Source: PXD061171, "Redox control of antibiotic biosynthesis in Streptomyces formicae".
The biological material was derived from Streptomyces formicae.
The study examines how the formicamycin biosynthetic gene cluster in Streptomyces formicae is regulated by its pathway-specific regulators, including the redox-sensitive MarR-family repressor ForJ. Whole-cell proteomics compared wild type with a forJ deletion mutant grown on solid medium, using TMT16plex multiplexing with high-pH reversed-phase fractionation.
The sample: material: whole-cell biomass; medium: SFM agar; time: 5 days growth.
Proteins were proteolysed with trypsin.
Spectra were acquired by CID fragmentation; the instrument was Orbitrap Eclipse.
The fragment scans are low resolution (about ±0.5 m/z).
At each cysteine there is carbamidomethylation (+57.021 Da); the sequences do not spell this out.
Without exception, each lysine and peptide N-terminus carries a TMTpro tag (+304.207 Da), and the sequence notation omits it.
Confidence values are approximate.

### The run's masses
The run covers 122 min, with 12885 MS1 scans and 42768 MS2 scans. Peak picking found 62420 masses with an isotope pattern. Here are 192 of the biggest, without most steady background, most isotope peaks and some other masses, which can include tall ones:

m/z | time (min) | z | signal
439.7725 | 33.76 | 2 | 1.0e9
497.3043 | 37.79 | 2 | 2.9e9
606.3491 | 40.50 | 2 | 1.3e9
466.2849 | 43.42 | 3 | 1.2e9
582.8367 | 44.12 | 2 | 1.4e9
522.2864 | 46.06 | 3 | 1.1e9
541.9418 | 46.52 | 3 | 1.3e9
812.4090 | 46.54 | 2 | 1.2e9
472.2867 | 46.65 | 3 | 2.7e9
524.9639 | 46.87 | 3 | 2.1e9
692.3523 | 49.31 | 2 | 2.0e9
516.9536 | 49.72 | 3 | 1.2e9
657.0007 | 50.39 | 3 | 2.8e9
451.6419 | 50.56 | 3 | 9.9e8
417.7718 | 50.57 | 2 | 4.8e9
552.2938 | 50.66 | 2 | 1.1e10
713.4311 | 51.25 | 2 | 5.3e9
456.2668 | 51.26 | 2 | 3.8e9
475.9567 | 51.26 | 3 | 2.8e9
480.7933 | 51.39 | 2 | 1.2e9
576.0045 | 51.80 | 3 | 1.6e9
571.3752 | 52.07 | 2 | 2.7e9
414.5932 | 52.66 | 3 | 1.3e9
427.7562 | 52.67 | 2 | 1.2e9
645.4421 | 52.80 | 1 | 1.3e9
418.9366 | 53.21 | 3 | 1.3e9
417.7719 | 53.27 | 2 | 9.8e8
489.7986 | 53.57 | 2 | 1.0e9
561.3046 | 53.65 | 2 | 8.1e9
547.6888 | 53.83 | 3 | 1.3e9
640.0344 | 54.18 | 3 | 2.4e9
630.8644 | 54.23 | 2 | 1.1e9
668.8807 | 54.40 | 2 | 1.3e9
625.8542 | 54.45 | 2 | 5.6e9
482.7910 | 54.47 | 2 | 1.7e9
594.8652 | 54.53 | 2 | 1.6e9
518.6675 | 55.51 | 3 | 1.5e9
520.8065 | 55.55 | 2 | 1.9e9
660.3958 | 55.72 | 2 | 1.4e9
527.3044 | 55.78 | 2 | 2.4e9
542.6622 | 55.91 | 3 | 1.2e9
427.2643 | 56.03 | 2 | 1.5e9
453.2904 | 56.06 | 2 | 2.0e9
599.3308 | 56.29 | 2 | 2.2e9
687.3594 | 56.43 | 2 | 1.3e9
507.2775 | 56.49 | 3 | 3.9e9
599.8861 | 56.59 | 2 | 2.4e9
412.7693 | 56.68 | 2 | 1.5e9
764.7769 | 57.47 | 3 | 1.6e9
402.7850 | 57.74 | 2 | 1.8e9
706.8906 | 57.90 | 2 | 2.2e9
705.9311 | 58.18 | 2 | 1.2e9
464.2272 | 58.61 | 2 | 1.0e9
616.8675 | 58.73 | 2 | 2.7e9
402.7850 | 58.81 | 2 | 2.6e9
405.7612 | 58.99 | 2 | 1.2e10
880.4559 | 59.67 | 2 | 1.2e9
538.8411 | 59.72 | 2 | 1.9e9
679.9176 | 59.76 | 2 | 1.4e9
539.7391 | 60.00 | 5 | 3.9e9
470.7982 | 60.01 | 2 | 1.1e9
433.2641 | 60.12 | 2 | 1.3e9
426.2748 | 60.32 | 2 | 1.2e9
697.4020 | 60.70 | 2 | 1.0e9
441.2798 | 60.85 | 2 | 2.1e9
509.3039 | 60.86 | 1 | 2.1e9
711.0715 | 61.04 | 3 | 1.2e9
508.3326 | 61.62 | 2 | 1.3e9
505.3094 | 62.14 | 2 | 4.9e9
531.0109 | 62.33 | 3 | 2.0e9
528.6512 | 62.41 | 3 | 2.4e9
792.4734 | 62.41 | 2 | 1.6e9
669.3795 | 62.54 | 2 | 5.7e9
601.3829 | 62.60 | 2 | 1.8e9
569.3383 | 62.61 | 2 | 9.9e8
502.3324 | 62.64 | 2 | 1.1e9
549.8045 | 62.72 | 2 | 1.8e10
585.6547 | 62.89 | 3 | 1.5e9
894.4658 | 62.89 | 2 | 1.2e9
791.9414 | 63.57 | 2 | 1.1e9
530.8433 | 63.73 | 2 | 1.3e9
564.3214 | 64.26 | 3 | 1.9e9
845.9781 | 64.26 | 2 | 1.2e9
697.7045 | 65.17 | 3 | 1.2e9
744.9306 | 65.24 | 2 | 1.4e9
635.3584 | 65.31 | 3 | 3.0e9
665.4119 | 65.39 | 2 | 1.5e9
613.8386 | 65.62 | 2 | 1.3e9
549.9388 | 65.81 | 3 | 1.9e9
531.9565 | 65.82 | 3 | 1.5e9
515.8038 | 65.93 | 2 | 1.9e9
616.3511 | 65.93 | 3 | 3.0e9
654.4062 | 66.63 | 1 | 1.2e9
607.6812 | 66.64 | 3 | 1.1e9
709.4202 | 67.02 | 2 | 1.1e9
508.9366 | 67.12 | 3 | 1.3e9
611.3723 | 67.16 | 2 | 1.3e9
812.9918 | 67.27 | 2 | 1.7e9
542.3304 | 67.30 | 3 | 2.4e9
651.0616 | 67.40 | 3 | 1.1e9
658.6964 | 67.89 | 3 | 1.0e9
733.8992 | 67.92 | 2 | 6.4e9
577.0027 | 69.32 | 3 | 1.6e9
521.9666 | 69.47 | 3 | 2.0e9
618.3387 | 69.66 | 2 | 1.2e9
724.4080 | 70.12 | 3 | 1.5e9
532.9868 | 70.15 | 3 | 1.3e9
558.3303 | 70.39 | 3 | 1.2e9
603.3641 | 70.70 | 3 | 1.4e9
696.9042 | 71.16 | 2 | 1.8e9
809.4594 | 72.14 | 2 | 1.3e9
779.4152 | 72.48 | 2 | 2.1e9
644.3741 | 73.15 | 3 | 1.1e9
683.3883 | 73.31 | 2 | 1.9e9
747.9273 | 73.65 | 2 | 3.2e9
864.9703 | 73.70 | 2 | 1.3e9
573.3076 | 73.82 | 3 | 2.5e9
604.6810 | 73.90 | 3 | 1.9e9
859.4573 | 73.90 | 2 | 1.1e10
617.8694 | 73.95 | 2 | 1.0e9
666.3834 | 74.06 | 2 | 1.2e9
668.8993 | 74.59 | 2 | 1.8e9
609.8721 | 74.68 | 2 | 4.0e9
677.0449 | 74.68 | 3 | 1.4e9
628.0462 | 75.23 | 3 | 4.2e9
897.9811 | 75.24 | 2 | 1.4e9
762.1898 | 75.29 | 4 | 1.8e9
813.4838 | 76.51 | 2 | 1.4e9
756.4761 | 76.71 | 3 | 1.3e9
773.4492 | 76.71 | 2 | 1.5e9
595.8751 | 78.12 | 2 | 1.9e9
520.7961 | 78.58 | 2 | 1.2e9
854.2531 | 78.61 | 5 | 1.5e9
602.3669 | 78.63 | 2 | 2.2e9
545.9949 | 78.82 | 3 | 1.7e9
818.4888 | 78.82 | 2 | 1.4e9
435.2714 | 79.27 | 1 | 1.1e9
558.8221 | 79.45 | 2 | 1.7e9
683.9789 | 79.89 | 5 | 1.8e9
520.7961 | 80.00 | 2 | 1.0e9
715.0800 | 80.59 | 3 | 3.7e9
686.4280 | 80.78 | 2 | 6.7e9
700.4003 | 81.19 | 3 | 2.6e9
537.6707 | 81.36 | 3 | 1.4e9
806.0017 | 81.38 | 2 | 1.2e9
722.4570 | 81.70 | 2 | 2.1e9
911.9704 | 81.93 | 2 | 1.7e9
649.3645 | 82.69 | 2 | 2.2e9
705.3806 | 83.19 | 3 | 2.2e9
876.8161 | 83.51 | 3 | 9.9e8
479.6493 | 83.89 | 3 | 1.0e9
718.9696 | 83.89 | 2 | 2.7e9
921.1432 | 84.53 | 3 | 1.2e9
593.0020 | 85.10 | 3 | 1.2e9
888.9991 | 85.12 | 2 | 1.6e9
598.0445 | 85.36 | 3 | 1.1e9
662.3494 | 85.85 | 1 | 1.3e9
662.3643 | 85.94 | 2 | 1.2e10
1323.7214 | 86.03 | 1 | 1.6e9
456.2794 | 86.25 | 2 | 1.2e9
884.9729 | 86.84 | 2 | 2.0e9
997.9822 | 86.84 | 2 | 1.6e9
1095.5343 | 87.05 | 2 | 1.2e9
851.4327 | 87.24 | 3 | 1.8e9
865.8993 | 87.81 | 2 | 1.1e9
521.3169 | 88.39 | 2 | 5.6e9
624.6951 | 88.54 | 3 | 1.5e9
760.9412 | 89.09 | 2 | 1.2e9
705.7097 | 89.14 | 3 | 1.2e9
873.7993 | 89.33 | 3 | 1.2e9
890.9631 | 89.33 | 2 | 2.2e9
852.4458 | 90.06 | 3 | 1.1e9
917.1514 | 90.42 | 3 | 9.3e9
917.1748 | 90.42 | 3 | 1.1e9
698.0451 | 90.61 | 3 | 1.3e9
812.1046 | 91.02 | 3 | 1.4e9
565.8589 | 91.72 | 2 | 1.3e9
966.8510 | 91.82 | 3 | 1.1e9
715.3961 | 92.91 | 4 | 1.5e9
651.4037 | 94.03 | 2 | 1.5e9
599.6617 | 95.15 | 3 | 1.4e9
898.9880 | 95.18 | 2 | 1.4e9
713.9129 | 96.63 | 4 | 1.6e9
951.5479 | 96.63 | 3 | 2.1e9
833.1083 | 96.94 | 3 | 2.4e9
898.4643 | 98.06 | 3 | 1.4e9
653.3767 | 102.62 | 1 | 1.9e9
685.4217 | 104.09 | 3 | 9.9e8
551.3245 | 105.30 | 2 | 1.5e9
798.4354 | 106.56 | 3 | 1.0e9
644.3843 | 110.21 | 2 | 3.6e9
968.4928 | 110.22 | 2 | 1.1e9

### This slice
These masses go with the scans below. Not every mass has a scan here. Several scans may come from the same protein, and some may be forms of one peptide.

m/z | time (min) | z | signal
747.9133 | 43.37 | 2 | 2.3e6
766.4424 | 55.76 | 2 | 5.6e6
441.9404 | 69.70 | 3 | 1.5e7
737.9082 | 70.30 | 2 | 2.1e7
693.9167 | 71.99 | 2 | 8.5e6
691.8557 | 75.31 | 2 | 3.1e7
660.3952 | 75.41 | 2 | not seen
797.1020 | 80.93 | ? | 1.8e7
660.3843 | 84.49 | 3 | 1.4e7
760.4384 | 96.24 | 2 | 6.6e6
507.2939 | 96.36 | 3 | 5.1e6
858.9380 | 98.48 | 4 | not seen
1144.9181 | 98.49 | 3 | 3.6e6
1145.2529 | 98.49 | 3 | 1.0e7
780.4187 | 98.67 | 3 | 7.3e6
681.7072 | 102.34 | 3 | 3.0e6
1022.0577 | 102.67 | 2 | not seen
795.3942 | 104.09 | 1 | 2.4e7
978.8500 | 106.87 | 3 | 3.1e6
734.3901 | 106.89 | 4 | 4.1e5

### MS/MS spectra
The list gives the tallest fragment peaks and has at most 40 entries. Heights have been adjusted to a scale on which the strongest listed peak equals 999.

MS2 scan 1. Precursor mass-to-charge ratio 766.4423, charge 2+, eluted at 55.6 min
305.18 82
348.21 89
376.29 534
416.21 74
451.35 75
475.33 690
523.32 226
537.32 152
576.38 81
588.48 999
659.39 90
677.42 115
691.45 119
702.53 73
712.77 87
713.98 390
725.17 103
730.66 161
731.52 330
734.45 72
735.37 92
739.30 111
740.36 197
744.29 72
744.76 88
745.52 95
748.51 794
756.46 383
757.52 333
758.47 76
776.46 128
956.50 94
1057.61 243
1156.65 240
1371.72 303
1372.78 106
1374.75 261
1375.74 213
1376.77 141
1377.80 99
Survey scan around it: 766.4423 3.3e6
Possible peptides:
- AVTTVPGGEGAIR	almost certain, 99%
Source protein: N-acylneuraminate cytidylyltransferase (KY5_4997, A0A291QF02)
Assignments: a1 = 348.21, b1 = 376.29, y4 = 416.21, b2 = 475.33, b3 = 576.38, y7 or b4-H2O = 659.39, b4 = 677.42, y8-NH3 = 739.30, a5 = 748.51, y8 = 756.46, b5 = 776.46, y10 = 956.50, y11 = 1057.61, y12 = 1156.65

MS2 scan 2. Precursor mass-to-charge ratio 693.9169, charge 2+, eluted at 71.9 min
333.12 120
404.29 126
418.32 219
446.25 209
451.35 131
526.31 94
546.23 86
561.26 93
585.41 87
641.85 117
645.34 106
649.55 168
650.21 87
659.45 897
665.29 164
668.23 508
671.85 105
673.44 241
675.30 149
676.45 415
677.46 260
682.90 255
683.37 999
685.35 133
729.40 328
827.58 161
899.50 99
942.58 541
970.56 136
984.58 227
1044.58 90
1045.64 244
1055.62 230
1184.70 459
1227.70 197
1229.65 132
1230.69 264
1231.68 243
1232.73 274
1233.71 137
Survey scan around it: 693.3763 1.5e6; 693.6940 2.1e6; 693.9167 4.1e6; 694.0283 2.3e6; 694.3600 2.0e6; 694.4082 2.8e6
Possible peptides:
- VVGIEIEPAR	more likely than not, 65%
Source protein: Protein-N(5)-glutamine methyltransferase PrmC, methylates polypeptide chain release factors RF1 and RF2 (KY5_3750, A0A291QB27), if the peptide is right
Assignments: b1 = 404.29, y5 = 585.41, a4 = 645.34, b4 = 673.44, y7 = 827.58, b7 = 1044.58

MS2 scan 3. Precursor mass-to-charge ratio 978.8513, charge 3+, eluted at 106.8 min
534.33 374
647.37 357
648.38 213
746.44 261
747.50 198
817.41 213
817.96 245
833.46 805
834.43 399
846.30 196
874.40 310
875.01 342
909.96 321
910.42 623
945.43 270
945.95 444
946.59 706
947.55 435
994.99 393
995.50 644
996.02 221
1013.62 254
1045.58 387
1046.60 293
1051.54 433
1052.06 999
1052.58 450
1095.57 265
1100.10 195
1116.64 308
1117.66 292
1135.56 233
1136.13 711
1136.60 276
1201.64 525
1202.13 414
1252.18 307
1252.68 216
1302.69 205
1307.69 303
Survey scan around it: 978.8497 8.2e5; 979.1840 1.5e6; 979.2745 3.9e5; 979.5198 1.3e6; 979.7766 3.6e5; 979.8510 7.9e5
Possible peptides:
- AIADPAGLAADYEAGGAAVISVLTEER	highly likely, 90%
Source protein: Indole-3-glycerol phosphate synthase (trpC, A0A291Q6C1)
Assignments: y4 = 534.33, y5 = 647.37, y6 = 746.44, b14^2 = 817.41, y7 = 833.46, y7 iso1 = 834.43, b15^2 = 846.30, b16^2 = 874.40, b17^2 = 910.42, b18^2 = 945.95, y8 = 946.59, y8 iso1 = 947.55, b19^2 = 995.50, b8 = 1013.62, y9 = 1045.58, b20^2 = 1051.54, b21^2 = 1095.57, y10 = 1116.64, b22-H2O^2 = 1135.56, b23^2 = 1201.64, b11-H2O = 1252.68

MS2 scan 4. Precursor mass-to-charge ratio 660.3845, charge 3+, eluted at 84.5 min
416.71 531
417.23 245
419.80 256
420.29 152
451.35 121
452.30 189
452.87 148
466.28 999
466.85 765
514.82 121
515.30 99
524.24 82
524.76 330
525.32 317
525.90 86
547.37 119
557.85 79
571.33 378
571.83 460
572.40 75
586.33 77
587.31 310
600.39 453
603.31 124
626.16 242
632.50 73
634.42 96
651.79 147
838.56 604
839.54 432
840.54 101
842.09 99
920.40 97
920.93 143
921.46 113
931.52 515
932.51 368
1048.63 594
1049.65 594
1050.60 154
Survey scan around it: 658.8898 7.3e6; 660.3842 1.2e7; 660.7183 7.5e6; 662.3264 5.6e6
Possible peptides:
- HGGFEVPLPGSPVLIR	highly likely, 90%
Source protein: Protein-N(5)-glutamine methyltransferase PrmC, methylates polypeptide chain release factors RF1 and RF2 (KY5_3750, A0A291QB27)
Assignments: b5^2 = 416.71, y8^2 = 419.80, b6^2 = 466.28, b7^2 = 514.82, y10^2 = 524.76, b8^2 = 571.33, y8 = 838.56, b6 = 931.52, b6 iso1 = 932.51, y10 = 1048.63

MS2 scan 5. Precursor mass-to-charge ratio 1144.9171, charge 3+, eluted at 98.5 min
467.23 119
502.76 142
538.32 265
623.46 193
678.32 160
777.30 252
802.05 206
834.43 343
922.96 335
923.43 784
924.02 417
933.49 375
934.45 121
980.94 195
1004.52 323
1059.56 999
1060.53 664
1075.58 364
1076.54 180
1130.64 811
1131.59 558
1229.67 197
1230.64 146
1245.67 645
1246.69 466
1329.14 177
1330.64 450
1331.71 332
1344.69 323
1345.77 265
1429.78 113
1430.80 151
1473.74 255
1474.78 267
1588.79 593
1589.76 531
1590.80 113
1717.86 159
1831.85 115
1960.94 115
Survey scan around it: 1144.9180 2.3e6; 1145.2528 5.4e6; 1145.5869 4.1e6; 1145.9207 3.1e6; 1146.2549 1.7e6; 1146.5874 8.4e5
Possible peptides:
- EDIDGVAAAVVEN(deam)GADTAVTVAPFHGFIWR	more likely than not, 70%
Source protein: N-acylneuraminate cytidylyltransferase (KY5_4997, A0A291QF02), if the peptide is right
Assignments: b6^2 = 467.23, b7^2 = 502.76, b8^2 = 538.32, b10^2 = 623.46, y5 = 678.32, b4 = 777.30, b5 = 834.43, y17^2 = 923.43, b6 = 933.49, b6 iso1 = 934.45, y18^2 = 980.94, b7 = 1004.52, y8 = 1059.56, y8 iso1 = 1060.53, b8 = 1075.58, b8 iso1 = 1076.54, y9 = 1130.64, y9 iso1 = 1131.59, y10 = 1229.67, y10 iso1 = 1230.64, b10 = 1245.67, b10 iso1 = 1246.69, y26^2 = 1329.14, y11 = 1330.64, y11 iso1 = 1331.71, b11 = 1344.69, b11 iso1 = 1345.77, y12 = 1429.78, b12 = 1473.74, b12 iso1 = 1474.78, b13 = 1588.79, b13 iso1 = 1589.76, b16 = 1831.85

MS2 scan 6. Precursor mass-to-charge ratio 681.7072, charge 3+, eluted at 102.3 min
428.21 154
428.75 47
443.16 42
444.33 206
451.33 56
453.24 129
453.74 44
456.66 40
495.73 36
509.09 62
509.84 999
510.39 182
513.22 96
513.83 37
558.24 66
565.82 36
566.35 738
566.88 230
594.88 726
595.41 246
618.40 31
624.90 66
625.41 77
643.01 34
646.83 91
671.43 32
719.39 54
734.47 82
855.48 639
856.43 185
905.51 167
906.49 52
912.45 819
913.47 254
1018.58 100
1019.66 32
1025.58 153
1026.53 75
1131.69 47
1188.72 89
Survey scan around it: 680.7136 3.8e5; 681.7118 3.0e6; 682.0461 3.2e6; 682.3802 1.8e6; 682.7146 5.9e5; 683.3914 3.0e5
Possible peptides:
- EIATWILGPSLDSLHS	almost certain, 99%
Source protein: N-acylneuraminate cytidylyltransferase (KY5_4997, A0A291QF02)
Assignments: y8^2 = 428.21, y4 = 443.16, b5^2 = 453.24, y9^2 = 456.66, b6^2 = 509.84, y10^2 = 513.22, y5 = 558.24, b7^2 = 566.35, b8^2 = 594.88, b3 = 618.40, y6 = 671.43, b4 = 719.39, b11-H2O^2 = 734.47, y8 = 855.48, y8 iso1 = 856.43, b5 = 905.51, b5 iso1 = 906.49, y9 = 912.45, y9 iso1 = 913.47, b6 = 1018.58, b6 iso1 = 1019.66, y10 = 1025.58, y10 iso1 = 1026.53, b7 = 1131.69, b8 = 1188.72

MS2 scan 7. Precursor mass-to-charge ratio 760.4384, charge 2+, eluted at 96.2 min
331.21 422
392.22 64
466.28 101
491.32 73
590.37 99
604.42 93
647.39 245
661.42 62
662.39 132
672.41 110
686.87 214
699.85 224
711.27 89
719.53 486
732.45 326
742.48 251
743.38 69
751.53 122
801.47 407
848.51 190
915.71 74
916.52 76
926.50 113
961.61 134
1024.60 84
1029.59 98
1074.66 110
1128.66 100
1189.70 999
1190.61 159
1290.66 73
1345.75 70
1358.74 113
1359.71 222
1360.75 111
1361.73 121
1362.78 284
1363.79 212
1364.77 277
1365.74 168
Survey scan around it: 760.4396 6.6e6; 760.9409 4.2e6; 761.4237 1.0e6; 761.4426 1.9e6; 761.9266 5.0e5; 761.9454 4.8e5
Possible peptides:
- SVLDEIIDGVR	almost certain, 99%
Source protein: Indole-3-glycerol phosphate synthase (trpC, A0A291Q6C1)
Assignments: y3 = 331.21, b1 = 392.22, b2 = 491.32, b3 = 604.42, y6 = 672.41, b4 = 719.53, p-H2O^2 = 751.53, y7 = 801.47, b5 = 848.51, y8 = 916.52, b6 = 961.61, y9 = 1029.59, b7 = 1074.66, y10 = 1128.66, b8 = 1189.70, b8 iso1 = 1190.61, b10 = 1345.75

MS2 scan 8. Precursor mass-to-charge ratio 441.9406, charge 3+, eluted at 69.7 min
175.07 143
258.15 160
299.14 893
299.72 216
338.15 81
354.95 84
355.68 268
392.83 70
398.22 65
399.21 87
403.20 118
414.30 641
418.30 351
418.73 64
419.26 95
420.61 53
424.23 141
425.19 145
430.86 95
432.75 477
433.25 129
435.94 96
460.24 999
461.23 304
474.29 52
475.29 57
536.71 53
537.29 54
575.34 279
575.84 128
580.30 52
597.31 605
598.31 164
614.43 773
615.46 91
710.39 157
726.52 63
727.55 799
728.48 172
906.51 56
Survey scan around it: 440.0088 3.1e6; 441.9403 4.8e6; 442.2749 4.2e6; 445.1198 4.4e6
Possible peptides:
- LPVLHGIDR	highly likely, 85%
- IPVLHGIDR	less likely, 10%
I/L variants: identical fragment masses.
Source protein: N-acylneuraminate cytidylyltransferase (KY5_4997, A0A291QF02)
Assignments (best match): y1 = 175.07, b2^2 = 258.15, y5^2 = 299.14, y6^2 = 355.68, y3 = 403.20, b1 = 418.30, b5-H2O^2 or b5-NH3^2 = 424.23, b5^2 = 432.75, p-H2O^3 = 435.94, y4 = 460.24, y4 iso1 = 461.23, b8^2 = 575.34, y5-NH3 = 580.30, y5 = 597.31, y5 iso1 = 598.31, b3 = 614.43, b3 iso1 = 615.46, y6 = 710.39, b4 = 727.55, b4 iso1 = 728.48, y8 = 906.51

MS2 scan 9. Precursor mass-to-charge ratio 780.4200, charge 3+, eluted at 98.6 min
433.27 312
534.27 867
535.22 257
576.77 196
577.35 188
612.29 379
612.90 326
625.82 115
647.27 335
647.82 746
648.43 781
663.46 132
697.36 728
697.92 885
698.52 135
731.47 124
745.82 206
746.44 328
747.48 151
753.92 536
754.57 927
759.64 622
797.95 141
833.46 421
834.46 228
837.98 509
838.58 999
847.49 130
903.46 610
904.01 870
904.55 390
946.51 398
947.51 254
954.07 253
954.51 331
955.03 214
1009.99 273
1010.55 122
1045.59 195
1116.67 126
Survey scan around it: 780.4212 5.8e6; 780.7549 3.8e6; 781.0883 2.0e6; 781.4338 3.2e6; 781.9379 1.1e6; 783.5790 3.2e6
Relative to scan 3, this peptide measures about 595.29 Da lighter. The peaks in common include that scan's y4, y5, y6, y7, y8, y9 and y10. Shifted by that mass, divided by the ion's charge: that scan's b16^2 to 576.77 (b9^2 here), b17^2 to 612.29 (b10^2 here), b18^2 to 647.82 (b11^2 here), b19^2 to 697.36 (b12^2 here), b20^2 to 753.92 (b13^2 here).
Possible peptides:
- LAADYEAGGAAVISVLTEER	highly likely, 90%
Source protein: Indole-3-glycerol phosphate synthase (trpC, A0A291Q6C1)
Assignments: y3 = 433.27, y4 = 534.27, y4 iso1 = 535.22, b9^2 = 576.77, b10^2 = 612.29, y5 = 647.27, b11^2 = 647.82, b12^2 = 697.36, y6 = 746.44, y6 iso1 = 747.48, b13^2 = 753.92, y7 = 833.46, y7 iso1 = 834.46, b15-H2O^2 = 837.98, b5 = 838.58, b16^2 = 903.46, y8 = 946.51, y8 iso1 = 947.51, b17^2 = 954.51, a7 = 1010.55, y9 = 1045.59, y10 = 1116.67

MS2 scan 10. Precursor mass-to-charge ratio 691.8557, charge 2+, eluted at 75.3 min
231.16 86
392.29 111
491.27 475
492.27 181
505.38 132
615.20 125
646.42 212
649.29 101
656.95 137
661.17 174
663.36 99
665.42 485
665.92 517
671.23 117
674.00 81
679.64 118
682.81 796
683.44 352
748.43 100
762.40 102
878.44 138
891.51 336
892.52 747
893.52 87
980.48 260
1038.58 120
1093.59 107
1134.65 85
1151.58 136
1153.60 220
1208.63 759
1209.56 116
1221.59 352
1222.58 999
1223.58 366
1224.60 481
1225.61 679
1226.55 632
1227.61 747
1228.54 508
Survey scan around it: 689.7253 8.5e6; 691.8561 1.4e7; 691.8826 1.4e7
Possible peptides:
- SIWCEIDR	almost certain, 98%
Source protein: Regulatory protein (KY5_3546c, A0A291QAT2)
Assignments: b1 = 392.29, b2 = 505.38, a3 = 663.36, p-H2O^2 = 682.81, y6 = 878.44, b5 = 980.48, b6 = 1093.59, b7 = 1208.63, b7 iso1 = 1209.56

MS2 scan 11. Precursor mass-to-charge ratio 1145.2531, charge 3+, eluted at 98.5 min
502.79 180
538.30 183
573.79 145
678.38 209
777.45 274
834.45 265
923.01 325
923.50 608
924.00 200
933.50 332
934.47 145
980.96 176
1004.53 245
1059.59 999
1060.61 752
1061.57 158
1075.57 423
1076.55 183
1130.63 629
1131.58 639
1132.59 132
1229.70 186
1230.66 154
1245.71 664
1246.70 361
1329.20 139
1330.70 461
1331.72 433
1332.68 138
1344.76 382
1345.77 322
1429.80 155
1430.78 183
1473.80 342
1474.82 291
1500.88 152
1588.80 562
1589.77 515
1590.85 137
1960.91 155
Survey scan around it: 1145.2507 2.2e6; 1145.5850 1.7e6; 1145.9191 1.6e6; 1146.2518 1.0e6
Possible peptides:
- EDIDGVAAAVVEN(deam)GADTAVTVAPFHGFIWR via the M+1 peak	highly likely, 90%
Source protein: N-acylneuraminate cytidylyltransferase (KY5_4997, A0A291QF02)
Assignments: b7^2 = 502.79, b8^2 = 538.30, b9^2 = 573.79, y5 = 678.38, b4 = 777.45, b5 = 834.45, y17^2 = 923.01, b6 = 933.50, b6 iso1 = 934.47, y18^2 = 980.96, b7 = 1004.53, y8 = 1059.59, y8 iso1 = 1060.61, b8 = 1075.57, b8 iso1 = 1076.55, y9 = 1130.63, y10 = 1229.70, y10 iso1 = 1230.66, b10 = 1245.71, b10 iso1 = 1246.70, y11 = 1330.70, y11 iso1 = 1331.72, b11 = 1344.76, b11 iso1 = 1345.77, y12 = 1429.80, b12 = 1473.80, b12 iso1 = 1474.82, y13 = 1500.88, b13 = 1588.80, b13 iso1 = 1589.77

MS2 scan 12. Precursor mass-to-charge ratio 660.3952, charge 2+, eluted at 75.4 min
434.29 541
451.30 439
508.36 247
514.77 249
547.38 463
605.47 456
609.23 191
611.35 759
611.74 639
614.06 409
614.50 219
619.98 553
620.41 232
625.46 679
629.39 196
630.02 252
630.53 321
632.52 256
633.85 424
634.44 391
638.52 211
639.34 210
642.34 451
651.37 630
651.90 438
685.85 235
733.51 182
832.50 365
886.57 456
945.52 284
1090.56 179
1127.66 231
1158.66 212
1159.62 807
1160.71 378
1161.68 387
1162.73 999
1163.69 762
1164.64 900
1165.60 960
Possible peptides:
- EIDAVLTVR	more likely than not, 65%
- ELADLVSLR	less likely, 35%
Another sequence also explains some of the peaks.
Source protein: Uncharacterized protein (KY5_2807, A0A291Q8L1), if the peptide is right
Assignments (best match): b1 = 434.29, b2 = 547.38, a3 = 634.44, p-H2O^2 = 651.37, b4 = 733.51, b5 = 832.50, y8 = 886.57, b6 = 945.52, b8-H2O = 1127.66

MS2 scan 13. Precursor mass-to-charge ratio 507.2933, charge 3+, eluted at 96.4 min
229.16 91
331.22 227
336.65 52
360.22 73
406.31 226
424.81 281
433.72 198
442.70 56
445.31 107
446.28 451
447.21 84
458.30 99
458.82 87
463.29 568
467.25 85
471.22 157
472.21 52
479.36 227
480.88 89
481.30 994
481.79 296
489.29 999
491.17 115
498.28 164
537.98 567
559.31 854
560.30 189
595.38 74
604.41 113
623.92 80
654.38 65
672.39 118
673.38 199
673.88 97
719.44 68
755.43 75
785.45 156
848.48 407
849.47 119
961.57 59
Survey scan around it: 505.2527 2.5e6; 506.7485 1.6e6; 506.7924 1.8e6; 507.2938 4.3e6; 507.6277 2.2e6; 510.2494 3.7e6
Same neutral mass as scan 7, at another charge and at about the same time. The peaks in common include scan 7's b2, b3, b4, b5, b6, y3 and y6.
Possible peptides:
- SVLDEIIDGVR	almost certain, 99%
Source protein: Indole-3-glycerol phosphate synthase (trpC, A0A291Q6C1)
Assignments: y3 = 331.22, y6^2 = 336.65, b4^2 = 360.22, b5^2 = 424.81, y4 = 446.28, y4 iso1 = 447.21, y8^2 = 458.82, a2 = 463.29, b6^2 = 481.30, b2 = 491.17, b7^2 = 537.98, y5 = 559.31, y5 iso1 = 560.30, b8^2 = 595.38, b3 = 604.41, b9^2 = 623.92, y6-H2O = 654.38, y6 = 672.39, b10^2 = 673.38, b4 = 719.44, b5 = 848.48, b5 iso1 = 849.47, b6 = 961.57

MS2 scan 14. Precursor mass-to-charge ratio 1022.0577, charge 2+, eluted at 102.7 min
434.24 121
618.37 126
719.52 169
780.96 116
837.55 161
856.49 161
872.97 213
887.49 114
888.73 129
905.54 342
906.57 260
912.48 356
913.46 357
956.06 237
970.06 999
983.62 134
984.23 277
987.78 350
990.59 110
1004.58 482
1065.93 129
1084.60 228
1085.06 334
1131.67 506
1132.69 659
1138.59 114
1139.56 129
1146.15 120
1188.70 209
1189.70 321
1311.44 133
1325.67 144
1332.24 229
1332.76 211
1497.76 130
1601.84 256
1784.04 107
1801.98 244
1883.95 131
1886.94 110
The same neutral mass as scan 6, in a different charge state and at about the same time. The peaks in common include scan 6's b3, b4, b5, b7, b8 and y9.
Possible peptides:
- EIATWILGPSLDSLHS	highly likely, 90%
Source protein: N-acylneuraminate cytidylyltransferase (KY5_4997, A0A291QF02)
Assignments: b1 = 434.24, b3 = 618.37, b4 = 719.52, b5-H2O = 887.49, b5 = 905.54, y9 = 912.48, a6 = 990.59, b7 = 1131.67, y11 = 1138.59, b8 = 1188.70, b14-NH3 = 1784.04

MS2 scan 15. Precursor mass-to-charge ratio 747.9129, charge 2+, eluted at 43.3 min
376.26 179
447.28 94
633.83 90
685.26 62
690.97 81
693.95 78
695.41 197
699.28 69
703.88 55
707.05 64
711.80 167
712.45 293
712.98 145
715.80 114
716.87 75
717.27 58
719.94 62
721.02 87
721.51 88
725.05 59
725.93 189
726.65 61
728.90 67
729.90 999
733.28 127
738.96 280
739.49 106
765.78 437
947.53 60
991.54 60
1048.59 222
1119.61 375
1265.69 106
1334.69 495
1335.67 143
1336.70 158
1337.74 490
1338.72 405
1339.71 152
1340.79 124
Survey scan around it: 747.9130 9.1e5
Possible peptides:
- AAGGTATLANSTR	more likely than not, 80%
Source protein: N-acylneuraminate cytidylyltransferase (KY5_4997, A0A291QF02), if the peptide is right
Assignments: b1 = 376.26, b2 = 447.28, b6 = 733.28, p-H2O^2 = 738.96, b8 = 947.53, y10 = 991.54, y11 = 1048.59, y12 = 1119.61

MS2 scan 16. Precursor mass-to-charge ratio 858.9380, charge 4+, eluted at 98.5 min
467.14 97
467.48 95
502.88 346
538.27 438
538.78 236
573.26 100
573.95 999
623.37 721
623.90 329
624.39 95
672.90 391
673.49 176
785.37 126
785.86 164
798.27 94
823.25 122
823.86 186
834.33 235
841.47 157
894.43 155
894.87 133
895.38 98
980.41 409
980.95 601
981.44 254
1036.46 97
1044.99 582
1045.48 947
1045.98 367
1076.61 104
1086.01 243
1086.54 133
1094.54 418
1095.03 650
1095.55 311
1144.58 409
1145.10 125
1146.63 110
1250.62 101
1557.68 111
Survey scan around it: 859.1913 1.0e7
Possible peptides:
- EDIDGVAAAVVEN(deam)GADTAVTVAPFHGFIWR	more likely than not, 75%
Source protein: N-acylneuraminate cytidylyltransferase (KY5_4997, A0A291QF02), if the peptide is right
Assignments: b6^2 = 467.48, b7^2 = 502.88, y15^3 = 573.26, b9^2 = 573.95, b10^2 = 623.37, b11^2 = 672.90, y6-NH3 = 798.27, b5 = 834.33, y16^2 = 894.43, y18^2 = 980.95, y19-NH3^2 or y19-H2O^2 = 1036.46, y19^2 = 1045.48, y20-NH3^2 or y20-H2O^2 = 1086.01, y20^2 = 1095.03, y21^2 = 1144.58, b9 = 1146.63, y24^2 = 1250.62

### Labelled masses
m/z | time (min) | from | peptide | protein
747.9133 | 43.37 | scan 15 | AAGGTATLANSTR (uncertain) | N-acylneuraminate cytidylyltransferase (A0A291QF02), if the peptide is right
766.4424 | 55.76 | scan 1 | AVTTVPGGEGAIR | N-acylneuraminate cytidylyltransferase (A0A291QF02)
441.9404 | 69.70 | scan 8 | LPVLHGIDR | N-acylneuraminate cytidylyltransferase (A0A291QF02)
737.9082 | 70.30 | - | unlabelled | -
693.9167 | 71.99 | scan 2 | VVGIEIEPAR (uncertain) | Protein-N(5)-glutamine methyltransferase PrmC, methylates polypeptide chain release factors RF1 and RF2 (A0A291QB27), if the peptide is right
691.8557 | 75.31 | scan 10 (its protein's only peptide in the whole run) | SIWCEIDR | Regulatory protein (A0A291QAT2) (rests on one peptide)
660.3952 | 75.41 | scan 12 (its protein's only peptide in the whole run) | EIDAVLTVR (uncertain) | Uncharacterized protein (A0A291Q8L1), if the peptide is right (rests on one peptide)
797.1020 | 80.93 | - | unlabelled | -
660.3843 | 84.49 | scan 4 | HGGFEVPLPGSPVLIR | Protein-N(5)-glutamine methyltransferase PrmC, methylates polypeptide chain release factors RF1 and RF2 (A0A291QB27)
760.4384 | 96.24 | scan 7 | SVLDEIIDGVR | trpC
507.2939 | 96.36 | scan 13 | SVLDEIIDGVR | trpC
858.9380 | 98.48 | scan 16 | EDIDGVAAAVVEN(deam)GADTAVTVAPFHGFIWR (uncertain) | N-acylneuraminate cytidylyltransferase (A0A291QF02), if the peptide is right
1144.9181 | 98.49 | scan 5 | EDIDGVAAAVVEN(deam)GADTAVTVAPFHGFIWR (uncertain) | N-acylneuraminate cytidylyltransferase (A0A291QF02), if the peptide is right
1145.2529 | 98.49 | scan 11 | EDIDGVAAAVVEN(deam)GADTAVTVAPFHGFIWR via the M+1 peak | N-acylneuraminate cytidylyltransferase (A0A291QF02)
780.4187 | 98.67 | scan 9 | LAADYEAGGAAVISVLTEER | trpC
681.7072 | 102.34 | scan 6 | EIATWILGPSLDSLHS | N-acylneuraminate cytidylyltransferase (A0A291QF02)
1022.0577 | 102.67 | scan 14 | EIATWILGPSLDSLHS | N-acylneuraminate cytidylyltransferase (A0A291QF02)
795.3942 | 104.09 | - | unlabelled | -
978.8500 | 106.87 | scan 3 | AIADPAGLAADYEAGGAAVISVLTEER | trpC
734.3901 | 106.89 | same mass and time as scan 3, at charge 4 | AIADPAGLAADYEAGGAAVISVLTEER | trpC

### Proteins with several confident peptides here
- Scans 1, 6, 8, 11 and 14: 4 peptides of N-acylneuraminate cytidylyltransferase (KY5_4997, A0A291QF02). These scans cover residues 126-155, 348-356 and 410-438 of its 438 residues. Scans 5, 15 and 16 may belong here too.
- Scans 3, 7, 9 and 13: 3 peptides of Indole-3-glycerol phosphate synthase (trpC, A0A291Q6C1). These scans cover residues 2-12 and 67-93 of its 269 residues.